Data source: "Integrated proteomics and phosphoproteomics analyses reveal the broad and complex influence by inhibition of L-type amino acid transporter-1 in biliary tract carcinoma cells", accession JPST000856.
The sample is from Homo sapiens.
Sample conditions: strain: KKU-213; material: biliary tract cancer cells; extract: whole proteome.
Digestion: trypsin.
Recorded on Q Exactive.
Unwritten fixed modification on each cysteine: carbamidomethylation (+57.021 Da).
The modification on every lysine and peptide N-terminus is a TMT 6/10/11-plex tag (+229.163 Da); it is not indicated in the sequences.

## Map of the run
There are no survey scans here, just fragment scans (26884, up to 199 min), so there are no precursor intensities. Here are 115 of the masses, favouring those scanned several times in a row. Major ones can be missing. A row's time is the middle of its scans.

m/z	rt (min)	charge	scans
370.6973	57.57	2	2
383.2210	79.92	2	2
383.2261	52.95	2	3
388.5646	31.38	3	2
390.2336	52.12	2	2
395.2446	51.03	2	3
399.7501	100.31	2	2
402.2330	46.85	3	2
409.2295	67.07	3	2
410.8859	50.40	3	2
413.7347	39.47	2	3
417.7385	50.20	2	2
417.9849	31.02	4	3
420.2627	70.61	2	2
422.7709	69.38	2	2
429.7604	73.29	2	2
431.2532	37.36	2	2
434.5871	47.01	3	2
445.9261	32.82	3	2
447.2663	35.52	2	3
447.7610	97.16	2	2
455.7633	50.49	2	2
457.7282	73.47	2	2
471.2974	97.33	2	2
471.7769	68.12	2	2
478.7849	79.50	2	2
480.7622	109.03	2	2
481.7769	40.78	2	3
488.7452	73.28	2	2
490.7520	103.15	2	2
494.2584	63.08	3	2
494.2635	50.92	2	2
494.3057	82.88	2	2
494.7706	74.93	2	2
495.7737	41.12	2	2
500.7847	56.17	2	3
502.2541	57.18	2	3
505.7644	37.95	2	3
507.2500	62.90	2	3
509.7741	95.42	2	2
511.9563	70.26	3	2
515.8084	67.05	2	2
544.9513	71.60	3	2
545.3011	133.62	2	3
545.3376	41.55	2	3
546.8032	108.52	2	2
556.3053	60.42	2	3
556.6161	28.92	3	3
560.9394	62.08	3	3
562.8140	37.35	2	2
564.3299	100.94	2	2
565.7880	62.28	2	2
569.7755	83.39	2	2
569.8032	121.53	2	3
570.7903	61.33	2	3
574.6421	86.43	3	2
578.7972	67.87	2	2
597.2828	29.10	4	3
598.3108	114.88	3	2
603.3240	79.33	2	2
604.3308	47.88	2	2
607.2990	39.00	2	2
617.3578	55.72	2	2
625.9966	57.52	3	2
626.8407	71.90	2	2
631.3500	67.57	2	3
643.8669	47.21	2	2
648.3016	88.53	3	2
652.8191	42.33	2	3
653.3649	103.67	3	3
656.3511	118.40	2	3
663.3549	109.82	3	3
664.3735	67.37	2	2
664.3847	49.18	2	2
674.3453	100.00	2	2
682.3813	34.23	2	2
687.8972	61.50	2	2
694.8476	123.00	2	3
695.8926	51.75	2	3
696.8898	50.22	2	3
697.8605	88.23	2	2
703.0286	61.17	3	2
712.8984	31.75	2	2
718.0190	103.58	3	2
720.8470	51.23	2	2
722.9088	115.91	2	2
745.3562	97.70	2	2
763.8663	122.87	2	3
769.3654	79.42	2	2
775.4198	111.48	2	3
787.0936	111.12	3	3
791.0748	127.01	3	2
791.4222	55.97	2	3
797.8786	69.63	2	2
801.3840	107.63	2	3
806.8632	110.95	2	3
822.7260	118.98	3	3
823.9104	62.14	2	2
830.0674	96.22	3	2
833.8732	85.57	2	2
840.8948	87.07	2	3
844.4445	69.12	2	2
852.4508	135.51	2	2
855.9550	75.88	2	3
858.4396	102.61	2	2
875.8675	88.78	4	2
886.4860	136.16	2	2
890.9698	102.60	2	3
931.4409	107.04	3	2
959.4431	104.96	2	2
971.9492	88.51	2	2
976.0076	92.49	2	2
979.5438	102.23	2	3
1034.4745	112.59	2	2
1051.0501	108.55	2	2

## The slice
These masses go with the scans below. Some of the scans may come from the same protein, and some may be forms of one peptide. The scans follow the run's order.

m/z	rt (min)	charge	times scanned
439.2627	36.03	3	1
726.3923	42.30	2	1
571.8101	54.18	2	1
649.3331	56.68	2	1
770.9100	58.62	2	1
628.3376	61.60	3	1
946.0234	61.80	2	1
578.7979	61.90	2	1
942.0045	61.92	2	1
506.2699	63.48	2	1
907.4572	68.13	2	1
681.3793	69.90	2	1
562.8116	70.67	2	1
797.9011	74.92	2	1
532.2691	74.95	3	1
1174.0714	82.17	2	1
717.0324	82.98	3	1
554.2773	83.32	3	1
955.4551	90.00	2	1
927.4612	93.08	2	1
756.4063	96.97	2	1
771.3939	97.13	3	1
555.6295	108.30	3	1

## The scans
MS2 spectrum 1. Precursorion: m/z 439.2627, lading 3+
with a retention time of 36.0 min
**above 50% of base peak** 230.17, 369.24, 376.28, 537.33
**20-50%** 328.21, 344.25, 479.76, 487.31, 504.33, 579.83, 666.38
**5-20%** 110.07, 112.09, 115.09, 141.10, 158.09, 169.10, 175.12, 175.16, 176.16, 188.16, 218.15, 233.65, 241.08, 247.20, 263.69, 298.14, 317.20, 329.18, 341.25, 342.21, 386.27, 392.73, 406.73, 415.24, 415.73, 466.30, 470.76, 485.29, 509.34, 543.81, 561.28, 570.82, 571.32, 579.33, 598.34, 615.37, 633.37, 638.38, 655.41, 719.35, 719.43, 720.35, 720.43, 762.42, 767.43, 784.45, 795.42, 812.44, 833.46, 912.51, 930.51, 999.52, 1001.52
Explained peaks: 112.09 -> imm R-NH3; 230.17 -> cleaved tag; 233.65 -> b2-NH3^2; 298.14 -> int(PAE); 342.21 -> b4^2; 376.28 -> y1; 386.27 -> b1; 406.73 -> b5^2; 466.30 -> b2-NH3; 470.76 -> b6^2; 487.31 -> y2-NH3; 504.33 -> y2; 537.33 -> b3-NH3; 615.37 -> y3-H2O; 633.37 -> y3; 666.38 -> b4-NH3; 762.42 -> y4; 784.45 -> a5; 795.42 -> b5-NH3; 812.44 -> b5; 833.46 -> y5; 930.51 -> y6
Proposed peptide: RPAEEQK (confidence 0.99)
Protein: LIM domain only protein 7 (LMO7, Q8WWI1)

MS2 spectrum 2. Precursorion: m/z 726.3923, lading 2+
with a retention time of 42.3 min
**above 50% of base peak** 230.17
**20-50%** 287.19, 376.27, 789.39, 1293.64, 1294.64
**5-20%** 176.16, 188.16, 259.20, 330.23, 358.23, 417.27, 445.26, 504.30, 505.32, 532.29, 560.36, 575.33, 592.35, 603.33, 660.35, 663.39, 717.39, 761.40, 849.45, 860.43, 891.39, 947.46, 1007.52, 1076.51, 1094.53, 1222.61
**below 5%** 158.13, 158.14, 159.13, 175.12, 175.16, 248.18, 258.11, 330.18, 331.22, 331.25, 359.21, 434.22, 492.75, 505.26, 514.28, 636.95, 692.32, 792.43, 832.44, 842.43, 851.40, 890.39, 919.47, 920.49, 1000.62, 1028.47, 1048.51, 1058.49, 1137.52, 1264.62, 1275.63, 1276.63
Explained peaks: 230.17 -> cleaved tag; 258.11 -> int(AGE); 259.20 -> a1; 287.19 -> b1; 330.23 -> a2; 358.23 -> b2; 376.27 -> y1; 417.27 -> a3; 445.26 -> b3; 504.30 -> a4; 505.32 -> y2; 514.28 -> b4-H2O; 532.29 -> b4; 575.33 -> a5; 592.35 -> y3; 603.33 -> b5; 660.35 -> b6; 663.39 -> y4; 717.39 -> prec-H2O^2; 761.40 -> a7; 789.39 -> b7; 792.43 -> y5; 832.44 -> a8; 842.43 -> b8-H2O; 849.45 -> y6; 860.43 -> b8; 919.47 -> a9; 920.49 -> y7; 947.46 -> b9; 1007.52 -> y8; 1048.51 -> a10; 1058.49 -> b10-H2O; 1076.51 -> b10
Proposed peptide: GASSAGEASEK (confidence 0.99)
Protein: Splicing regulator ARVCF (ARVCF, O00192)

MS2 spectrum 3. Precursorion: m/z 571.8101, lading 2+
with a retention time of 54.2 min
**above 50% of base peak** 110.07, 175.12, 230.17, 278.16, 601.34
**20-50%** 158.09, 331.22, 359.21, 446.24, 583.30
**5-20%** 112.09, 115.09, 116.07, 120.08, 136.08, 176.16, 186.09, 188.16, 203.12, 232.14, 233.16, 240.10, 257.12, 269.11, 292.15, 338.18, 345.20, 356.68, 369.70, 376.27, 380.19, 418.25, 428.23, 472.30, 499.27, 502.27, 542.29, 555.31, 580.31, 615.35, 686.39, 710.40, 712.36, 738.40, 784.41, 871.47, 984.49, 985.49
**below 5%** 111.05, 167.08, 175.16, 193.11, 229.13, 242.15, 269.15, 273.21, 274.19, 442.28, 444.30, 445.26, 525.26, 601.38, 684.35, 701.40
Explained peaks: 110.07 -> imm H; 112.09 -> imm R-NH3; 158.09 -> y1-NH3; 175.12 -> y1; 230.17 -> cleaved tag; 269.11 -> int(HM); 274.19 -> y2; 331.22 -> a1; 359.21 -> b1; 369.70 -> b4^2; 380.19 -> int(LEH); 444.30 -> a2; 472.30 -> b2; 525.26 -> y4-NH3; 542.29 -> y4; 601.34 -> b3; 710.40 -> a4; 738.40 -> b4; 784.41 -> y6
Proposed peptide: ELEHMVR (confidence 0.90)
Protein: D-aminoacyl-tRNA deacylase 1 (DTD1, Q8TEA8)
Likely interfering peptide: ESHEMGQALQQAR/3 at m/z 571.96, with 446.24 -> b2; 502.27 -> y4; 583.30 -> b3; 615.35 -> y5; 686.39 -> y6; 871.47 -> y8

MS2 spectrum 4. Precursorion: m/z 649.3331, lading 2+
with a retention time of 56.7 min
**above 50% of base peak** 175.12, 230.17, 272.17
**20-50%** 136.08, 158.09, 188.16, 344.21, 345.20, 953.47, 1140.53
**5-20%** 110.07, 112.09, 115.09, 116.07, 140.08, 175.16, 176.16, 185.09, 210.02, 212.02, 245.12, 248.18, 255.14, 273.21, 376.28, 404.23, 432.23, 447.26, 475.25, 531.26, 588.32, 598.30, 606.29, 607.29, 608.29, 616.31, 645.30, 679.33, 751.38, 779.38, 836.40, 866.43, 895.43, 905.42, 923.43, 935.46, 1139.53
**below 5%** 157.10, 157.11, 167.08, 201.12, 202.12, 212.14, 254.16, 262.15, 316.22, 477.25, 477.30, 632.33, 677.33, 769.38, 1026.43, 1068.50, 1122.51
Explained peaks: 112.09 -> imm R-NH3; 136.08 -> imm Y; 157.11 -> y1-H2O; 158.09 -> y1-NH3; 175.12 -> y1; 230.17 -> cleaved tag; 245.12 -> y2-NH3; 262.15 -> y2; 345.20 -> b1; 404.23 -> a2; 432.23 -> b2; 588.32 -> a4; 598.30 -> b4-H2O; 616.31 -> b4; 751.38 -> y7-H2O; 769.38 -> y7; 779.38 -> b5; 836.40 -> b6; 866.43 -> y8; 895.43 -> a7; 905.42 -> b7-H2O; 923.43 -> b7; 935.46 -> y9-H2O; 953.47 -> y9
Proposed peptide: DSPSYGSLSR (confidence 0.99)
Protein: Splicing regulator ARVCF (ARVCF, O00192)

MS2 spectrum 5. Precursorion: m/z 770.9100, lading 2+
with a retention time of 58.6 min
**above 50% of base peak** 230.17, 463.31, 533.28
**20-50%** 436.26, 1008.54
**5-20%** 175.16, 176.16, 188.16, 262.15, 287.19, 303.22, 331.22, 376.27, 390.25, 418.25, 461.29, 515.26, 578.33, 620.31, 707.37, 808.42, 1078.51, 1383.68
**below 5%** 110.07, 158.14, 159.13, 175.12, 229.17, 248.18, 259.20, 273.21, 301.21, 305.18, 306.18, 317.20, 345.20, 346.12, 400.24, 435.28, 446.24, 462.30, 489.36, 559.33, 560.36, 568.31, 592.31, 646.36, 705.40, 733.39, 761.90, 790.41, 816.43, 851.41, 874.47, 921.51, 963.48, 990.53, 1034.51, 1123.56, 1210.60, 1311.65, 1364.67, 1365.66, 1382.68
Explained peaks: 230.17 -> cleaved tag; 303.22 -> a1; 331.22 -> b1; 346.12 -> int(TED); 376.27 -> y1; 390.25 -> a2; 400.24 -> b2-H2O; 418.25 -> b2; 463.31 -> y2; 515.26 -> b3-H2O; 533.28 -> b3; 578.33 -> y3; 592.31 -> a4; 620.31 -> b4; 705.40 -> a5; 707.37 -> y4; 733.39 -> b5; 761.90 -> prec-H2O^2; 790.41 -> y5-H2O; 808.42 -> y5; 816.43 -> b6-H2O; 921.51 -> y6; 963.48 -> b7; 990.53 -> y7-H2O; 1008.54 -> y7; 1078.51 -> b8; 1123.56 -> y8; 1210.60 -> y9
Proposed peptide: TSN(+0.98)SLTEDSK (confidence 0.99)
Protein: TP53-binding protein 1 (TP53BP1, Q12888)

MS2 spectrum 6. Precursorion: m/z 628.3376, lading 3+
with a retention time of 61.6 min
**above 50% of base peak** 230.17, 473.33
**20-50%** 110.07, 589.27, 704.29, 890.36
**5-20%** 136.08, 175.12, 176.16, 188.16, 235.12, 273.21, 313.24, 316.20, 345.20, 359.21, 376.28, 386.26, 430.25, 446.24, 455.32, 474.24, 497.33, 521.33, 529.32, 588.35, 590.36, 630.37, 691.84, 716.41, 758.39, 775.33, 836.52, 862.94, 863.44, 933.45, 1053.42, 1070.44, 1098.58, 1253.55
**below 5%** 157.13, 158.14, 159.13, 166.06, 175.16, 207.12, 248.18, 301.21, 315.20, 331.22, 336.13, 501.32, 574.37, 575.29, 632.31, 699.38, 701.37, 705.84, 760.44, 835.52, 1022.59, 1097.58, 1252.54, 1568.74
Explained peaks: 136.08 -> imm Y; 230.17 -> cleaved tag; 345.20 -> b1; 376.28 -> y1; 446.24 -> a2; 455.32 -> y2-H2O; 473.33 -> y2; 474.24 -> b2; 497.33 -> y4^2; 589.27 -> b3; 590.36 -> y6^2; 704.29 -> b4; 705.84 -> b8^2; 775.33 -> b5; 890.36 -> b6; 1053.42 -> b7
Proposed peptide: DEDDADYKPK (confidence 0.99)
Protein: DNA topoisomerase 1 (TOP1, P11387)

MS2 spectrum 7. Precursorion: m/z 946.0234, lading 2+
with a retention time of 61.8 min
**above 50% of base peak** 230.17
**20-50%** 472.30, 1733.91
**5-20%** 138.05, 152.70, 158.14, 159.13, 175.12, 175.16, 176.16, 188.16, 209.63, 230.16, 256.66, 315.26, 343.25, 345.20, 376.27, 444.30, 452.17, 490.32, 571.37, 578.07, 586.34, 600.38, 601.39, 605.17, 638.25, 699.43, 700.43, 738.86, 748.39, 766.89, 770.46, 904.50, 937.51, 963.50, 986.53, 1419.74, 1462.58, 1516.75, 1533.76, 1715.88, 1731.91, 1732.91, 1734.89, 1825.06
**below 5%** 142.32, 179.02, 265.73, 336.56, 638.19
Explained peaks: 230.17 -> cleaved tag; 315.26 -> a1; 343.25 -> b1; 376.27 -> y1; 444.30 -> a2; 472.30 -> b2; 490.32 -> y2; 571.37 -> b3; 699.43 -> b4; 700.43 -> b4 isotope; 770.46 -> b5; 904.50 -> y5; 986.53 -> b7
Proposed peptide: LEVQATDREENK at M+1 (confidence 0.99)
Protein: DNA topoisomerase 1 (TOP1, P11387)

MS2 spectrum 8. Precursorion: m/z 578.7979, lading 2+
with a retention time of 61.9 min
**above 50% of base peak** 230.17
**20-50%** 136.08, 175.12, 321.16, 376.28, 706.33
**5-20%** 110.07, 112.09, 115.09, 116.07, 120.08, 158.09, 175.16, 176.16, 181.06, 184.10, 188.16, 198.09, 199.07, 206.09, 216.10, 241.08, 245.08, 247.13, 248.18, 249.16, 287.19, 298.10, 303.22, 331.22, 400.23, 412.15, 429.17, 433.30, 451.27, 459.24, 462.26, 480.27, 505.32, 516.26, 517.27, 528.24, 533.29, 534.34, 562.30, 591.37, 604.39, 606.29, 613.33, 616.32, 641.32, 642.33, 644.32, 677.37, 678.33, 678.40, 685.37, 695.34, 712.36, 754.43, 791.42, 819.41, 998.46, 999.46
Explained peaks: 112.09 -> imm R-NH3; 136.08 -> imm Y; 158.09 -> y1-NH3; 175.12 -> y1; 230.17 -> cleaved tag; 303.22 -> a1; 321.16 -> y2-NH3; 331.22 -> b1; 451.27 -> y3; 462.26 -> b2; 562.30 -> y4-H2O; 678.33 -> a4; 695.34 -> y5; 706.33 -> b4; 791.42 -> a5; 819.41 -> b5
Proposed peptide: TMN(+0.98)EIYR (confidence 0.95)
Protein: Clustered mitochondria protein homolog (CLUH, O75153)

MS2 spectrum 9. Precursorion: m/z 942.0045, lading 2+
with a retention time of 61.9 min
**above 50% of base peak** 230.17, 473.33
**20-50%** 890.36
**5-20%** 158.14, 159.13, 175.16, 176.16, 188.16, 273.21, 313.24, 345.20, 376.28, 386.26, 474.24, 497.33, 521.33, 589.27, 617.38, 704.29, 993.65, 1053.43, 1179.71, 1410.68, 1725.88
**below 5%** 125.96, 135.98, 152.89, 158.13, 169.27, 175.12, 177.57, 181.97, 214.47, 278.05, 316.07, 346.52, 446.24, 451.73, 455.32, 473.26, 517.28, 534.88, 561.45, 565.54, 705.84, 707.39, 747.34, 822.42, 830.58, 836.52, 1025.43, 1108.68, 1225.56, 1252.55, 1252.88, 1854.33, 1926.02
The same neutral mass as scan 6, at another charge and at about the same time. Recurring here: scan 6's b2, b3, b4, b6, b7, b8^2, y1 and y2.
Explained peaks: 230.17 -> cleaved tag; 345.20 -> b1; 376.28 -> y1; 446.24 -> a2; 455.32 -> y2-H2O; 473.33 -> y2; 474.24 -> b2; 521.33 -> int(YK); 589.27 -> b3; 704.29 -> b4; 705.84 -> b8^2; 707.39 -> int(ADYK); 830.58 -> y3; 890.36 -> b6; 993.65 -> y4; 1025.43 -> a7; 1053.43 -> b7; 1108.68 -> y5; 1179.71 -> y6; 1410.68 -> b8
Proposed peptide: DEDDADYKPK (confidence 0.99)
Protein: DNA topoisomerase 1 (TOP1, P11387)

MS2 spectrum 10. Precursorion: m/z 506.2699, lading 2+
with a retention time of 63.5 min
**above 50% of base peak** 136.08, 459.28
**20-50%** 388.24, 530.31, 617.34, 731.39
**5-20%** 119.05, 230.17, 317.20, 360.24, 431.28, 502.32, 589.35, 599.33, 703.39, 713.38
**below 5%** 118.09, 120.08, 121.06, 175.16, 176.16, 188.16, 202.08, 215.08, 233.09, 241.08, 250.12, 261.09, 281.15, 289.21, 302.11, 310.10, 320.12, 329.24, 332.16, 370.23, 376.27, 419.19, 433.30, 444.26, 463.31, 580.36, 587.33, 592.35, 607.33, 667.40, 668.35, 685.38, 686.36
Explained peaks: 118.09 -> y1; 136.08 -> imm Y; 202.08 -> int(SN); 230.17 -> cleaved tag; 281.15 -> y2; 289.21 -> a1; 317.20 -> b1; 360.24 -> a2; 370.23 -> b2-H2O; 388.24 -> b2; 431.28 -> a3; 459.28 -> b3; 502.32 -> a4; 530.31 -> b4; 589.35 -> a5; 599.33 -> b5-H2O; 617.34 -> b5; 703.39 -> a6; 713.38 -> b6-H2O; 731.39 -> b6
Proposed peptide: SAAASNYV (confidence 0.99)
Protein: Claudin-4 (CLDN4, O14493)

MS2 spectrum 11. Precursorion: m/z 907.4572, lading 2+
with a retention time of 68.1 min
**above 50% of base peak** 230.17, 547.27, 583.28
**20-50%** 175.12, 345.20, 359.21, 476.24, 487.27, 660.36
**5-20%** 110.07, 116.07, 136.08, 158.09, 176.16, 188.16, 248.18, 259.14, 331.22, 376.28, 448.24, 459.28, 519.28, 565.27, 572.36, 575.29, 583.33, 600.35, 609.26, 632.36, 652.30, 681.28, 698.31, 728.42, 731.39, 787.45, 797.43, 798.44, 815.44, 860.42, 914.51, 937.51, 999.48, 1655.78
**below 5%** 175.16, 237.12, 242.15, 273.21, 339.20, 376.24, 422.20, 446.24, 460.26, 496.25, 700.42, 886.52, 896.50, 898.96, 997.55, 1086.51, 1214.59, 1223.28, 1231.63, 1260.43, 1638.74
Explained peaks: 136.08 -> imm Y; 158.09 -> y1-NH3; 175.12 -> y1; 230.17 -> cleaved tag; 242.15 -> int(QL); 259.14 -> y2-NH3; 331.22 -> a1; 359.21 -> b1; 422.20 -> y3-NH3; 459.28 -> a2; 487.27 -> b2; 496.25 -> y4; 565.27 -> y5-H2O; 572.36 -> a3; 583.28 -> y5; 583.33 -> b3-NH3; 600.35 -> b3; 681.28 -> y6-NH3; 698.31 -> y6; 700.42 -> a4; 728.42 -> b4; 787.45 -> a5; 797.43 -> b5-H2O; 815.44 -> b5; 886.52 -> a6; 896.50 -> b6-H2O; 914.51 -> b6; 997.55 -> b7-H2O; 999.48 -> y9; 1086.51 -> y10; 1231.63 -> b9
Proposed peptide: EQLQSVTTN(+0.98)SGYTR (confidence 0.99)
Protein: TP53-binding protein 1 (TP53BP1, Q12888)

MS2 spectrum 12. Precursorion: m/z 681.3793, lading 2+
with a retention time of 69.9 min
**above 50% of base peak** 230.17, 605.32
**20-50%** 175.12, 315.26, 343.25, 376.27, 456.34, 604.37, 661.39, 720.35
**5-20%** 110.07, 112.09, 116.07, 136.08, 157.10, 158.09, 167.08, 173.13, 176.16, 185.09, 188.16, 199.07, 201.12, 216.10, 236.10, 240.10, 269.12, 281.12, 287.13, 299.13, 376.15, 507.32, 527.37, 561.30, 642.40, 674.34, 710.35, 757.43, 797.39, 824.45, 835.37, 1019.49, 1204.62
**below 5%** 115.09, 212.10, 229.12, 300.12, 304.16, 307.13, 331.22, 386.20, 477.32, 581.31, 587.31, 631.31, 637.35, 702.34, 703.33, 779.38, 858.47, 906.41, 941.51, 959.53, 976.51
Explained peaks: 112.09 -> imm R-NH3; 158.09 -> y1-NH3; 173.13 -> int(TV-CO); 175.12 -> y1; 201.12 -> int(TV); 229.12 -> int(VE); 230.17 -> cleaved tag; 287.13 -> y2-NH3; 304.16 -> y2; 315.26 -> a1; 343.25 -> b1; 386.20 -> y3-NH3; 456.34 -> b2; 527.37 -> b3; 587.31 -> y5-H2O; 605.32 -> y5; 642.40 -> b4; 702.34 -> y6-H2O; 703.33 -> y6-NH3; 720.35 -> y6; 757.43 -> b5; 835.37 -> y7; 858.47 -> b6; 906.41 -> y8; 941.51 -> b7-H2O; 959.53 -> b7; 1019.49 -> y9
Proposed peptide: LIAN(+0.98)N(+0.98)TTVER (confidence 0.99)
Protein: Actin-like protein 6A (ACTL6A, O96019)

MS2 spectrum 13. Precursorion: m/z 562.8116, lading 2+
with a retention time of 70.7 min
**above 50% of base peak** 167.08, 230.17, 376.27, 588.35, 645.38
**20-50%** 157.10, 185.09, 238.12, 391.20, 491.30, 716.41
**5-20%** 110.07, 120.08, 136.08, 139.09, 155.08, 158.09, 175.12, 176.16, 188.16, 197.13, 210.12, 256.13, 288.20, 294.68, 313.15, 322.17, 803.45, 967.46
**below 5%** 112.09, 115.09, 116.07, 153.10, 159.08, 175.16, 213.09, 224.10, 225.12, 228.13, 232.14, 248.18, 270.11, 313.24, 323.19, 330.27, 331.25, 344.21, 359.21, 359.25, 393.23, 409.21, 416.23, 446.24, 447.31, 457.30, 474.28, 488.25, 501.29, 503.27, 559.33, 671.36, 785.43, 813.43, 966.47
Explained peaks: -
Proposed peptide: no confident match

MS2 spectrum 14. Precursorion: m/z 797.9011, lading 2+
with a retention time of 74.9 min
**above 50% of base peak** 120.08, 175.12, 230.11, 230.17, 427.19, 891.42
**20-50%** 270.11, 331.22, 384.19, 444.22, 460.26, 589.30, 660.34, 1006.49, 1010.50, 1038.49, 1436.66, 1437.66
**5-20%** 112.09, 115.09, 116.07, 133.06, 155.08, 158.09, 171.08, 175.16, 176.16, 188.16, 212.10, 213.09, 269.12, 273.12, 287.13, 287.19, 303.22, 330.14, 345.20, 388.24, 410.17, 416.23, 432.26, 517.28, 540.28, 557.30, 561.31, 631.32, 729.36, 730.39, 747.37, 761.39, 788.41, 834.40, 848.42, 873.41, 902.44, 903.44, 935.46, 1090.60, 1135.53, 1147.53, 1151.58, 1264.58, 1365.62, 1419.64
Explained peaks: 112.09 -> imm R-NH3; 120.08 -> imm F; 155.08 -> int(PG); 158.09 -> y1-NH3; 175.12 -> y1; 230.17 -> cleaved tag; 270.11 -> int(PGD); 273.12 -> y2-NH3; 303.22 -> a1; 330.14 -> y3-NH3; 331.22 -> b1; 427.19 -> y4-NH3; 432.26 -> a2; 444.22 -> y4; 460.26 -> b2; 540.28 -> y5-NH3; 557.30 -> y5; 561.31 -> a3; 589.30 -> b3; 660.34 -> b4; 729.36 -> b5-H2O; 747.37 -> b5; 761.39 -> y7; 834.40 -> b6; 848.42 -> y8; 873.41 -> b7-H2O; 891.42 -> b7; 935.46 -> y9; 1006.49 -> y10; 1010.50 -> a8; 1038.49 -> b8; 1135.53 -> y11; 1151.58 -> b9; 1264.58 -> y12
Proposed peptide: TEEASSGFLPGDR (confidence 0.99)
Protein: LIM domain only protein 7 (LMO7, Q8WWI1)

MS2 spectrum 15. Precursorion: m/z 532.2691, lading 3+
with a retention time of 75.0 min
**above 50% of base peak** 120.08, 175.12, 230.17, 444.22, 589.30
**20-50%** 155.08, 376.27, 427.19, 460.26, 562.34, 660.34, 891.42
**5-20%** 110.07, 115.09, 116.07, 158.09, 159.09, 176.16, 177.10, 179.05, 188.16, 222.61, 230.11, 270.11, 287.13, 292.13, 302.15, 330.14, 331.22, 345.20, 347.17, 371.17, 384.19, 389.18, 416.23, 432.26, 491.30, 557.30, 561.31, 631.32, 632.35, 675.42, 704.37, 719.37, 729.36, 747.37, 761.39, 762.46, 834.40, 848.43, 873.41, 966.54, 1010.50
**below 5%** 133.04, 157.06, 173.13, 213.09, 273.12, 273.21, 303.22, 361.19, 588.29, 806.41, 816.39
Same neutral mass as scan 14, at another charge and at about the same time. Recurring here: that scan's b5, b6, b7, y1, y4, y5, y7 and y8.
Explained peaks: 120.08 -> imm F; 155.08 -> int(PG); 158.09 -> y1-NH3; 175.12 -> y1; 222.61 -> y4^2; 230.17 -> cleaved tag; 270.11 -> int(PGD); 273.12 -> y2-NH3; 292.13 -> int(SGF); 303.22 -> a1; 330.14 -> y3-NH3; 331.22 -> b1; 347.17 -> y3; 427.19 -> y4-NH3; 432.26 -> a2; 444.22 -> y4; 460.26 -> b2; 557.30 -> y5; 561.31 -> a3; 589.30 -> b3; 632.35 -> a4; 660.34 -> b4; 704.37 -> y6; 719.37 -> a5; 729.36 -> b5-H2O; 747.37 -> b5; 761.39 -> y7; 806.41 -> a6; 816.39 -> b6-H2O; 834.40 -> b6; 848.43 -> y8; 873.41 -> b7-H2O; 891.42 -> b7
Proposed peptide: TEEASSGFLPGDR (confidence 0.99)
Protein: LIM domain only protein 7 (LMO7, Q8WWI1)

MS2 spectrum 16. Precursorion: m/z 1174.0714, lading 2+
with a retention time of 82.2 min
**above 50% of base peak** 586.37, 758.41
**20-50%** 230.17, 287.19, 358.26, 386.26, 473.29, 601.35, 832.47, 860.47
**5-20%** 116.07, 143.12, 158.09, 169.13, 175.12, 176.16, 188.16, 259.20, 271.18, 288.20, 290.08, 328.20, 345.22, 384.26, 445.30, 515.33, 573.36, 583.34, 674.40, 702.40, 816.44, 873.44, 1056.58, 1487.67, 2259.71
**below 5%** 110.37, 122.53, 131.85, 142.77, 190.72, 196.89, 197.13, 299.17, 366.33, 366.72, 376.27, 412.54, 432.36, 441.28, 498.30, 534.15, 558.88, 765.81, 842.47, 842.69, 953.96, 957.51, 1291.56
Explained peaks: 158.09 -> y1-NH3; 169.13 -> int(PV-CO); 175.12 -> y1; 197.13 -> int(PV); 230.17 -> cleaved tag; 259.20 -> a1; 271.18 -> y2-NH3; 287.19 -> b1; 288.20 -> y2; 290.08 -> int(CE); 299.17 -> int(AGLG); 328.20 -> y3-NH3; 345.22 -> y3; 358.26 -> a2; 386.26 -> b2; 441.28 -> y4-NH3; 445.30 -> a3; 473.29 -> b3; 498.30 -> y5-NH3; 515.33 -> y5; 534.15 -> int(CEED); 573.36 -> a4; 583.34 -> b4-H2O; 586.37 -> y6; 601.35 -> b4; 674.40 -> a5; 702.40 -> b5; 758.41 -> y8; 832.47 -> a7; 842.47 -> b7-H2O; 860.47 -> b7; 873.44 -> y9; 1056.58 -> b9; 1291.56 -> y12; 1487.67 -> y14
Proposed peptide: GVSQTGTPVCEEDGDAGLGIR (confidence 0.99)
Protein: TP53-binding protein 1 (TP53BP1, Q12888)

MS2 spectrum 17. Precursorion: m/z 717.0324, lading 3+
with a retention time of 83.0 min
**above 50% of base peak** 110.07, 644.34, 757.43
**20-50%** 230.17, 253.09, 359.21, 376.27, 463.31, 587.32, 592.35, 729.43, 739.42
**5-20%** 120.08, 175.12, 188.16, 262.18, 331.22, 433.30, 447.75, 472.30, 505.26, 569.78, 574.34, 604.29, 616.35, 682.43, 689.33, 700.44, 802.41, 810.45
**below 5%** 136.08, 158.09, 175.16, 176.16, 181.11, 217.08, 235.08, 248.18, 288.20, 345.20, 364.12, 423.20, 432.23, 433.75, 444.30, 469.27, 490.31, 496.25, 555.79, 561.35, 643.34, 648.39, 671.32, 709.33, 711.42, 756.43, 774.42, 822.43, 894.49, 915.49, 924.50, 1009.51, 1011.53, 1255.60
Explained peaks: 110.07 -> imm H; 120.08 -> imm F; 217.08 -> int(ES); 230.17 -> cleaved tag; 253.09 -> int(HD); 331.22 -> a1; 359.21 -> b1; 376.27 -> y1; 423.20 -> int(N(+0.98)GIH); 444.30 -> a2; 447.75 -> b6^2; 463.31 -> y2; 472.30 -> b2; 496.25 -> b7-H2O^2; 505.26 -> b7^2; 569.78 -> b8^2; 574.34 -> y3-H2O; 587.32 -> b3; 592.35 -> y3; 604.29 -> b9-H2O^2; 616.35 -> a4; 644.34 -> b4; 729.43 -> a5; 739.42 -> y4; 757.43 -> b5; 810.45 -> y5; 894.49 -> b6; 924.50 -> y6; 1009.51 -> b7; 1011.53 -> y7; 1255.60 -> y9
Proposed peptide: EIN(+0.98)GIHDESNAFESK (confidence 0.99)
Protein: LIM domain only protein 7 (LMO7, Q8WWI1)

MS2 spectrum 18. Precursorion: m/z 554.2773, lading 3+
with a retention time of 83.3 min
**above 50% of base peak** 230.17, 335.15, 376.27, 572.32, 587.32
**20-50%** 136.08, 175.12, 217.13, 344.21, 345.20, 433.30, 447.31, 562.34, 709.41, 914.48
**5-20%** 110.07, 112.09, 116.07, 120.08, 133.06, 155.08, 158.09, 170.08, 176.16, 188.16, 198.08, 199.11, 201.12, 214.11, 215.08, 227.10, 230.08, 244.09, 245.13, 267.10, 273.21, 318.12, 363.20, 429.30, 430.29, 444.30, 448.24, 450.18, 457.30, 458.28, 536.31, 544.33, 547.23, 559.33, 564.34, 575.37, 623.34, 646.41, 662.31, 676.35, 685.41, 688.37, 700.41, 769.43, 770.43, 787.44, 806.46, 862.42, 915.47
Explained peaks: 112.09 -> imm R-NH3; 158.09 -> y1-NH3; 175.12 -> y1; 230.17 -> cleaved tag; 318.12 -> y2-NH3; 335.15 -> y2; 344.21 -> b1; 429.30 -> a2; 450.18 -> y3; 457.30 -> b2; 544.33 -> a3; 547.23 -> y4; 572.32 -> b3; 685.41 -> b4; 914.48 -> b6
Proposed peptide: NIDINDVTPN(+0.98)CR (confidence 0.99)
Protein: 26S proteasome regulatory subunit 8 (PSMC5, P62195)

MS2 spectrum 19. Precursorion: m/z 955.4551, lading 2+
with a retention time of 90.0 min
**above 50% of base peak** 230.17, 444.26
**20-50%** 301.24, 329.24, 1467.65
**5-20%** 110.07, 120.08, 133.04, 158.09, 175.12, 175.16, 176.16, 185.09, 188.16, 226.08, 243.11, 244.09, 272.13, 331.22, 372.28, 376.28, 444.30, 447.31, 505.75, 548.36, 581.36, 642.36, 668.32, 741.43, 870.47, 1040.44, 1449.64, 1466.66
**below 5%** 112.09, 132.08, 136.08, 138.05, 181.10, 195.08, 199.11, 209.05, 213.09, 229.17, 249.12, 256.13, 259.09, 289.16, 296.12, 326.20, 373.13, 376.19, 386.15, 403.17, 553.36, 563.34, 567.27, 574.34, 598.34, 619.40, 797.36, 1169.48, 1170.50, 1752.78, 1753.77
Explained peaks: 112.09 -> imm R-NH3; 120.08 -> imm F; 158.09 -> y1-NH3; 175.12 -> y1; 230.17 -> cleaved tag; 272.13 -> y2-NH3; 289.16 -> y2; 301.24 -> a1; 329.24 -> b1; 373.13 -> int(ENE); 403.17 -> y3-NH3; 444.26 -> b2; 567.27 -> y4; 642.36 -> b4; 668.32 -> y5; 741.43 -> b5; 797.36 -> y6; 870.47 -> b6; 1040.44 -> y8; 1169.48 -> y9; 1170.50 -> y9 isotope; 1449.64 -> y12-NH3; 1466.66 -> y12
Proposed peptide: VDPTVENEETFMNR (confidence 0.90)
Protein: Mortality factor 4-like protein 1 (MORF4L1, Q9UBU8)

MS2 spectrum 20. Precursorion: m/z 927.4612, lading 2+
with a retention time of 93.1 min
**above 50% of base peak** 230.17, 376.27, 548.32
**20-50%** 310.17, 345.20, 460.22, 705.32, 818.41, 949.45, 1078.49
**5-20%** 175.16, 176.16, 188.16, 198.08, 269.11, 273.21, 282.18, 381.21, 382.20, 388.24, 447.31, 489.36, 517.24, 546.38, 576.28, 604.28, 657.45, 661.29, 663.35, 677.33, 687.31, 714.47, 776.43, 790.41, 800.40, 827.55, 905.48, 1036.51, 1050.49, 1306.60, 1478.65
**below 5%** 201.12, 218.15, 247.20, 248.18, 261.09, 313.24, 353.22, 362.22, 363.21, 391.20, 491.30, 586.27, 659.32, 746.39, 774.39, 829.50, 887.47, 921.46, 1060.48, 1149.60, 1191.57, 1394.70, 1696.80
Explained peaks: 230.17 -> cleaved tag; 261.09 -> int(ME); 345.20 -> b1; 376.27 -> y1; 460.22 -> b2; 491.30 -> y2; 517.24 -> b3; 548.32 -> y3; 576.28 -> a4; 586.27 -> b4-H2O; 604.28 -> b4; 663.35 -> y4; 677.33 -> a5; 687.31 -> b5-H2O; 705.32 -> b5; 776.43 -> y5; 790.41 -> a6; 800.40 -> b6-H2O; 818.41 -> b6; 887.47 -> y6-H2O; 905.48 -> y6; 949.45 -> b7; 1036.51 -> y7; 1050.49 -> a8; 1060.48 -> b8-H2O; 1078.49 -> b8; 1149.60 -> y8; 1191.57 -> b9; 1306.60 -> b10; 1394.70 -> y11; 1478.65 -> b12
Proposed peptide: DDGSTLMEIDGDK (confidence 0.99)
Protein: Actin-like protein 6A (ACTL6A, O96019)

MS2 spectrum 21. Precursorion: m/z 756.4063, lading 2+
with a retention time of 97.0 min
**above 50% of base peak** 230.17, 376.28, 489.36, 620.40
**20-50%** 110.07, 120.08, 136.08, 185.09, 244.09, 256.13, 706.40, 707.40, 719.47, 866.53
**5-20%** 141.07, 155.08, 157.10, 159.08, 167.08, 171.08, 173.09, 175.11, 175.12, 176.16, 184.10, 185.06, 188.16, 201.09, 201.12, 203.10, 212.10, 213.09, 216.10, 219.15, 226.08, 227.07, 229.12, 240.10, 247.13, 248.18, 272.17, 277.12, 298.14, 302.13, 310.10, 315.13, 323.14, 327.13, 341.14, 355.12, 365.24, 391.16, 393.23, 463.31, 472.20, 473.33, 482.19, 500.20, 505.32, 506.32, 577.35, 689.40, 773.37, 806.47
Explained peaks: -
Proposed peptide: no reliable match

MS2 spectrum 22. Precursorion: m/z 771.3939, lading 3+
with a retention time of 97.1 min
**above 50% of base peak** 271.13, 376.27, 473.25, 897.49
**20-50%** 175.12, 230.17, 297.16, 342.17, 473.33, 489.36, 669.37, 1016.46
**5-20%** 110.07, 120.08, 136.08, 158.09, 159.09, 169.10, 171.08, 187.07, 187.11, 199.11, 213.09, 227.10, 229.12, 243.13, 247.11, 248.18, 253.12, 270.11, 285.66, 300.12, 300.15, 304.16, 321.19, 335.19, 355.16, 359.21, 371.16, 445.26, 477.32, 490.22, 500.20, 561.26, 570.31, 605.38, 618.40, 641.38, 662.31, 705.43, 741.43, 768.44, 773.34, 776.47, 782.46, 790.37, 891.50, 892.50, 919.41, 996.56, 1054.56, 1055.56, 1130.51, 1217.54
Explained peaks: 158.09 -> y1-NH3; 169.10 -> int(VS-H2O); 175.12 -> y1; 187.07 -> int(GE); 187.11 -> int(VS); 199.11 -> int(PE-CO); 227.10 -> int(PE); 229.12 -> int(LD); 230.17 -> cleaved tag; 304.16 -> y2; 355.16 -> int(PEQ); 359.21 -> b1; 445.26 -> a2; 473.25 -> b2; 490.22 -> y4; 561.26 -> y5; 570.31 -> b3; 641.38 -> a4; 662.31 -> y6; 669.37 -> b4; 773.34 -> y7-NH3; 782.46 -> b5; 790.37 -> y7; 897.49 -> b6; 919.41 -> y8; 996.56 -> b7; 1016.46 -> y9; 1130.51 -> y10; 1217.54 -> y11
Proposed peptide: ENPVLDVVSNPEQTAGEER (confidence 0.99)
Protein: TP53-binding protein 1 (TP53BP1, Q12888)

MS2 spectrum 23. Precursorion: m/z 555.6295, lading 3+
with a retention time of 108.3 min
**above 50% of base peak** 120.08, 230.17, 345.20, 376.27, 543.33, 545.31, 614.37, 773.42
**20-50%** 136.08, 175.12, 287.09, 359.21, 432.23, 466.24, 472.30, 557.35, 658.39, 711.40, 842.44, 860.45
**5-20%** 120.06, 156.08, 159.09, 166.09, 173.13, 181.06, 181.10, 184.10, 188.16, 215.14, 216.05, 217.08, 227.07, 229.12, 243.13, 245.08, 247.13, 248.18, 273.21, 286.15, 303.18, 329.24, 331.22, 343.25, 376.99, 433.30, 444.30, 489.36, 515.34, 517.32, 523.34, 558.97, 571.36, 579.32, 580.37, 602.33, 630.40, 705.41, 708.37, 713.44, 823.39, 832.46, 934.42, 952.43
Explained peaks: 136.08 -> imm Y; 175.12 -> y1; 230.17 -> cleaved tag; 286.15 -> y2-NH3; 303.18 -> y2; 331.22 -> a1; 359.21 -> b1; 444.30 -> a2; 466.24 -> y3; 472.30 -> b2; 515.34 -> a3; 543.33 -> b3; 579.32 -> y4; 614.37 -> b4; 708.37 -> y5; 713.44 -> b5; 823.39 -> y6; 934.42 -> y7-H2O; 952.43 -> y7
Proposed peptide: ELAAVEDELYQR (confidence 0.99)
Protein: BRD4-interacting chromatin-remodeling complex-associated protein (BICRA, Q9NZM4)

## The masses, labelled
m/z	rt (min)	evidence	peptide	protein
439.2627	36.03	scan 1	RPAEEQK	LMO7
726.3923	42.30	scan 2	GASSAGEASEK	ARVCF
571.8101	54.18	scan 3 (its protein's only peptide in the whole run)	ELEHMVR	DTD1 (rests on one peptide)
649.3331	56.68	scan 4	DSPSYGSLSR	ARVCF
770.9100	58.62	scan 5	TSN(+0.98)SLTEDSK	TP53BP1
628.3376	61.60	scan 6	DEDDADYKPK	TOP1
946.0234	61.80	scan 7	LEVQATDREENK at M+1	TOP1
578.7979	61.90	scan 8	TMN(+0.98)EIYR	CLUH
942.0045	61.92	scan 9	DEDDADYKPK	TOP1
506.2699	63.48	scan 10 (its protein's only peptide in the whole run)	SAAASNYV	CLDN4 (rests on one peptide)
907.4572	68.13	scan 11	EQLQSVTTN(+0.98)SGYTR	TP53BP1
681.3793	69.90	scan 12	LIAN(+0.98)N(+0.98)TTVER	ACTL6A
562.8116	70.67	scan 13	no label	-
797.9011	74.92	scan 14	TEEASSGFLPGDR	LMO7
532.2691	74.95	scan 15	TEEASSGFLPGDR	LMO7
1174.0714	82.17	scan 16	GVSQTGTPVCEEDGDAGLGIR	TP53BP1
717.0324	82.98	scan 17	EIN(+0.98)GIHDESNAFESK	LMO7
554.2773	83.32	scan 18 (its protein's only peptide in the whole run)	NIDINDVTPN(+0.98)CR	PSMC5 (rests on one peptide)
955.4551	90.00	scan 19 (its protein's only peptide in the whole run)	VDPTVENEETFMNR	MORF4L1 (rests on one peptide)
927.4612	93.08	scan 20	DDGSTLMEIDGDK	ACTL6A
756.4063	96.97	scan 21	no label	-
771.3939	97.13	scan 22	ENPVLDVVSNPEQTAGEER	TP53BP1
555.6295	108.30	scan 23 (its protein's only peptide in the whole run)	ELAAVEDELYQR	BICRA (rests on one peptide)

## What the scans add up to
- Scans 1, 14, 15 and 17: 3 peptides of LIM domain only protein 7 (LMO7, Q8WWI1). These scans cover residues 1169-1183, 1372-1378 and 1406-1418 of its 1683 residues.
- Scans 2 and 4: 2 peptides of Splicing regulator ARVCF (ARVCF, O00192). These scans cover residues 197-206 and 913-923 of its 962 residues.
- Scans 5, 11, 16 and 22: 4 peptides of TP53-binding protein 1 (TP53BP1, Q12888). These scans cover residues 55-73, 193-206, 859-868 and 1366-1386 of its 1972 residues.
- Scans 6, 7 and 9: 2 peptides of DNA topoisomerase 1 (TOP1, P11387). These scans cover residues 141-150 and 701-712 of its 765 residues.
- Scans 12 and 20: 2 peptides of Actin-like protein 6A (ACTL6A, O96019). These scans cover residues 48-60 and 380-389 of its 429 residues.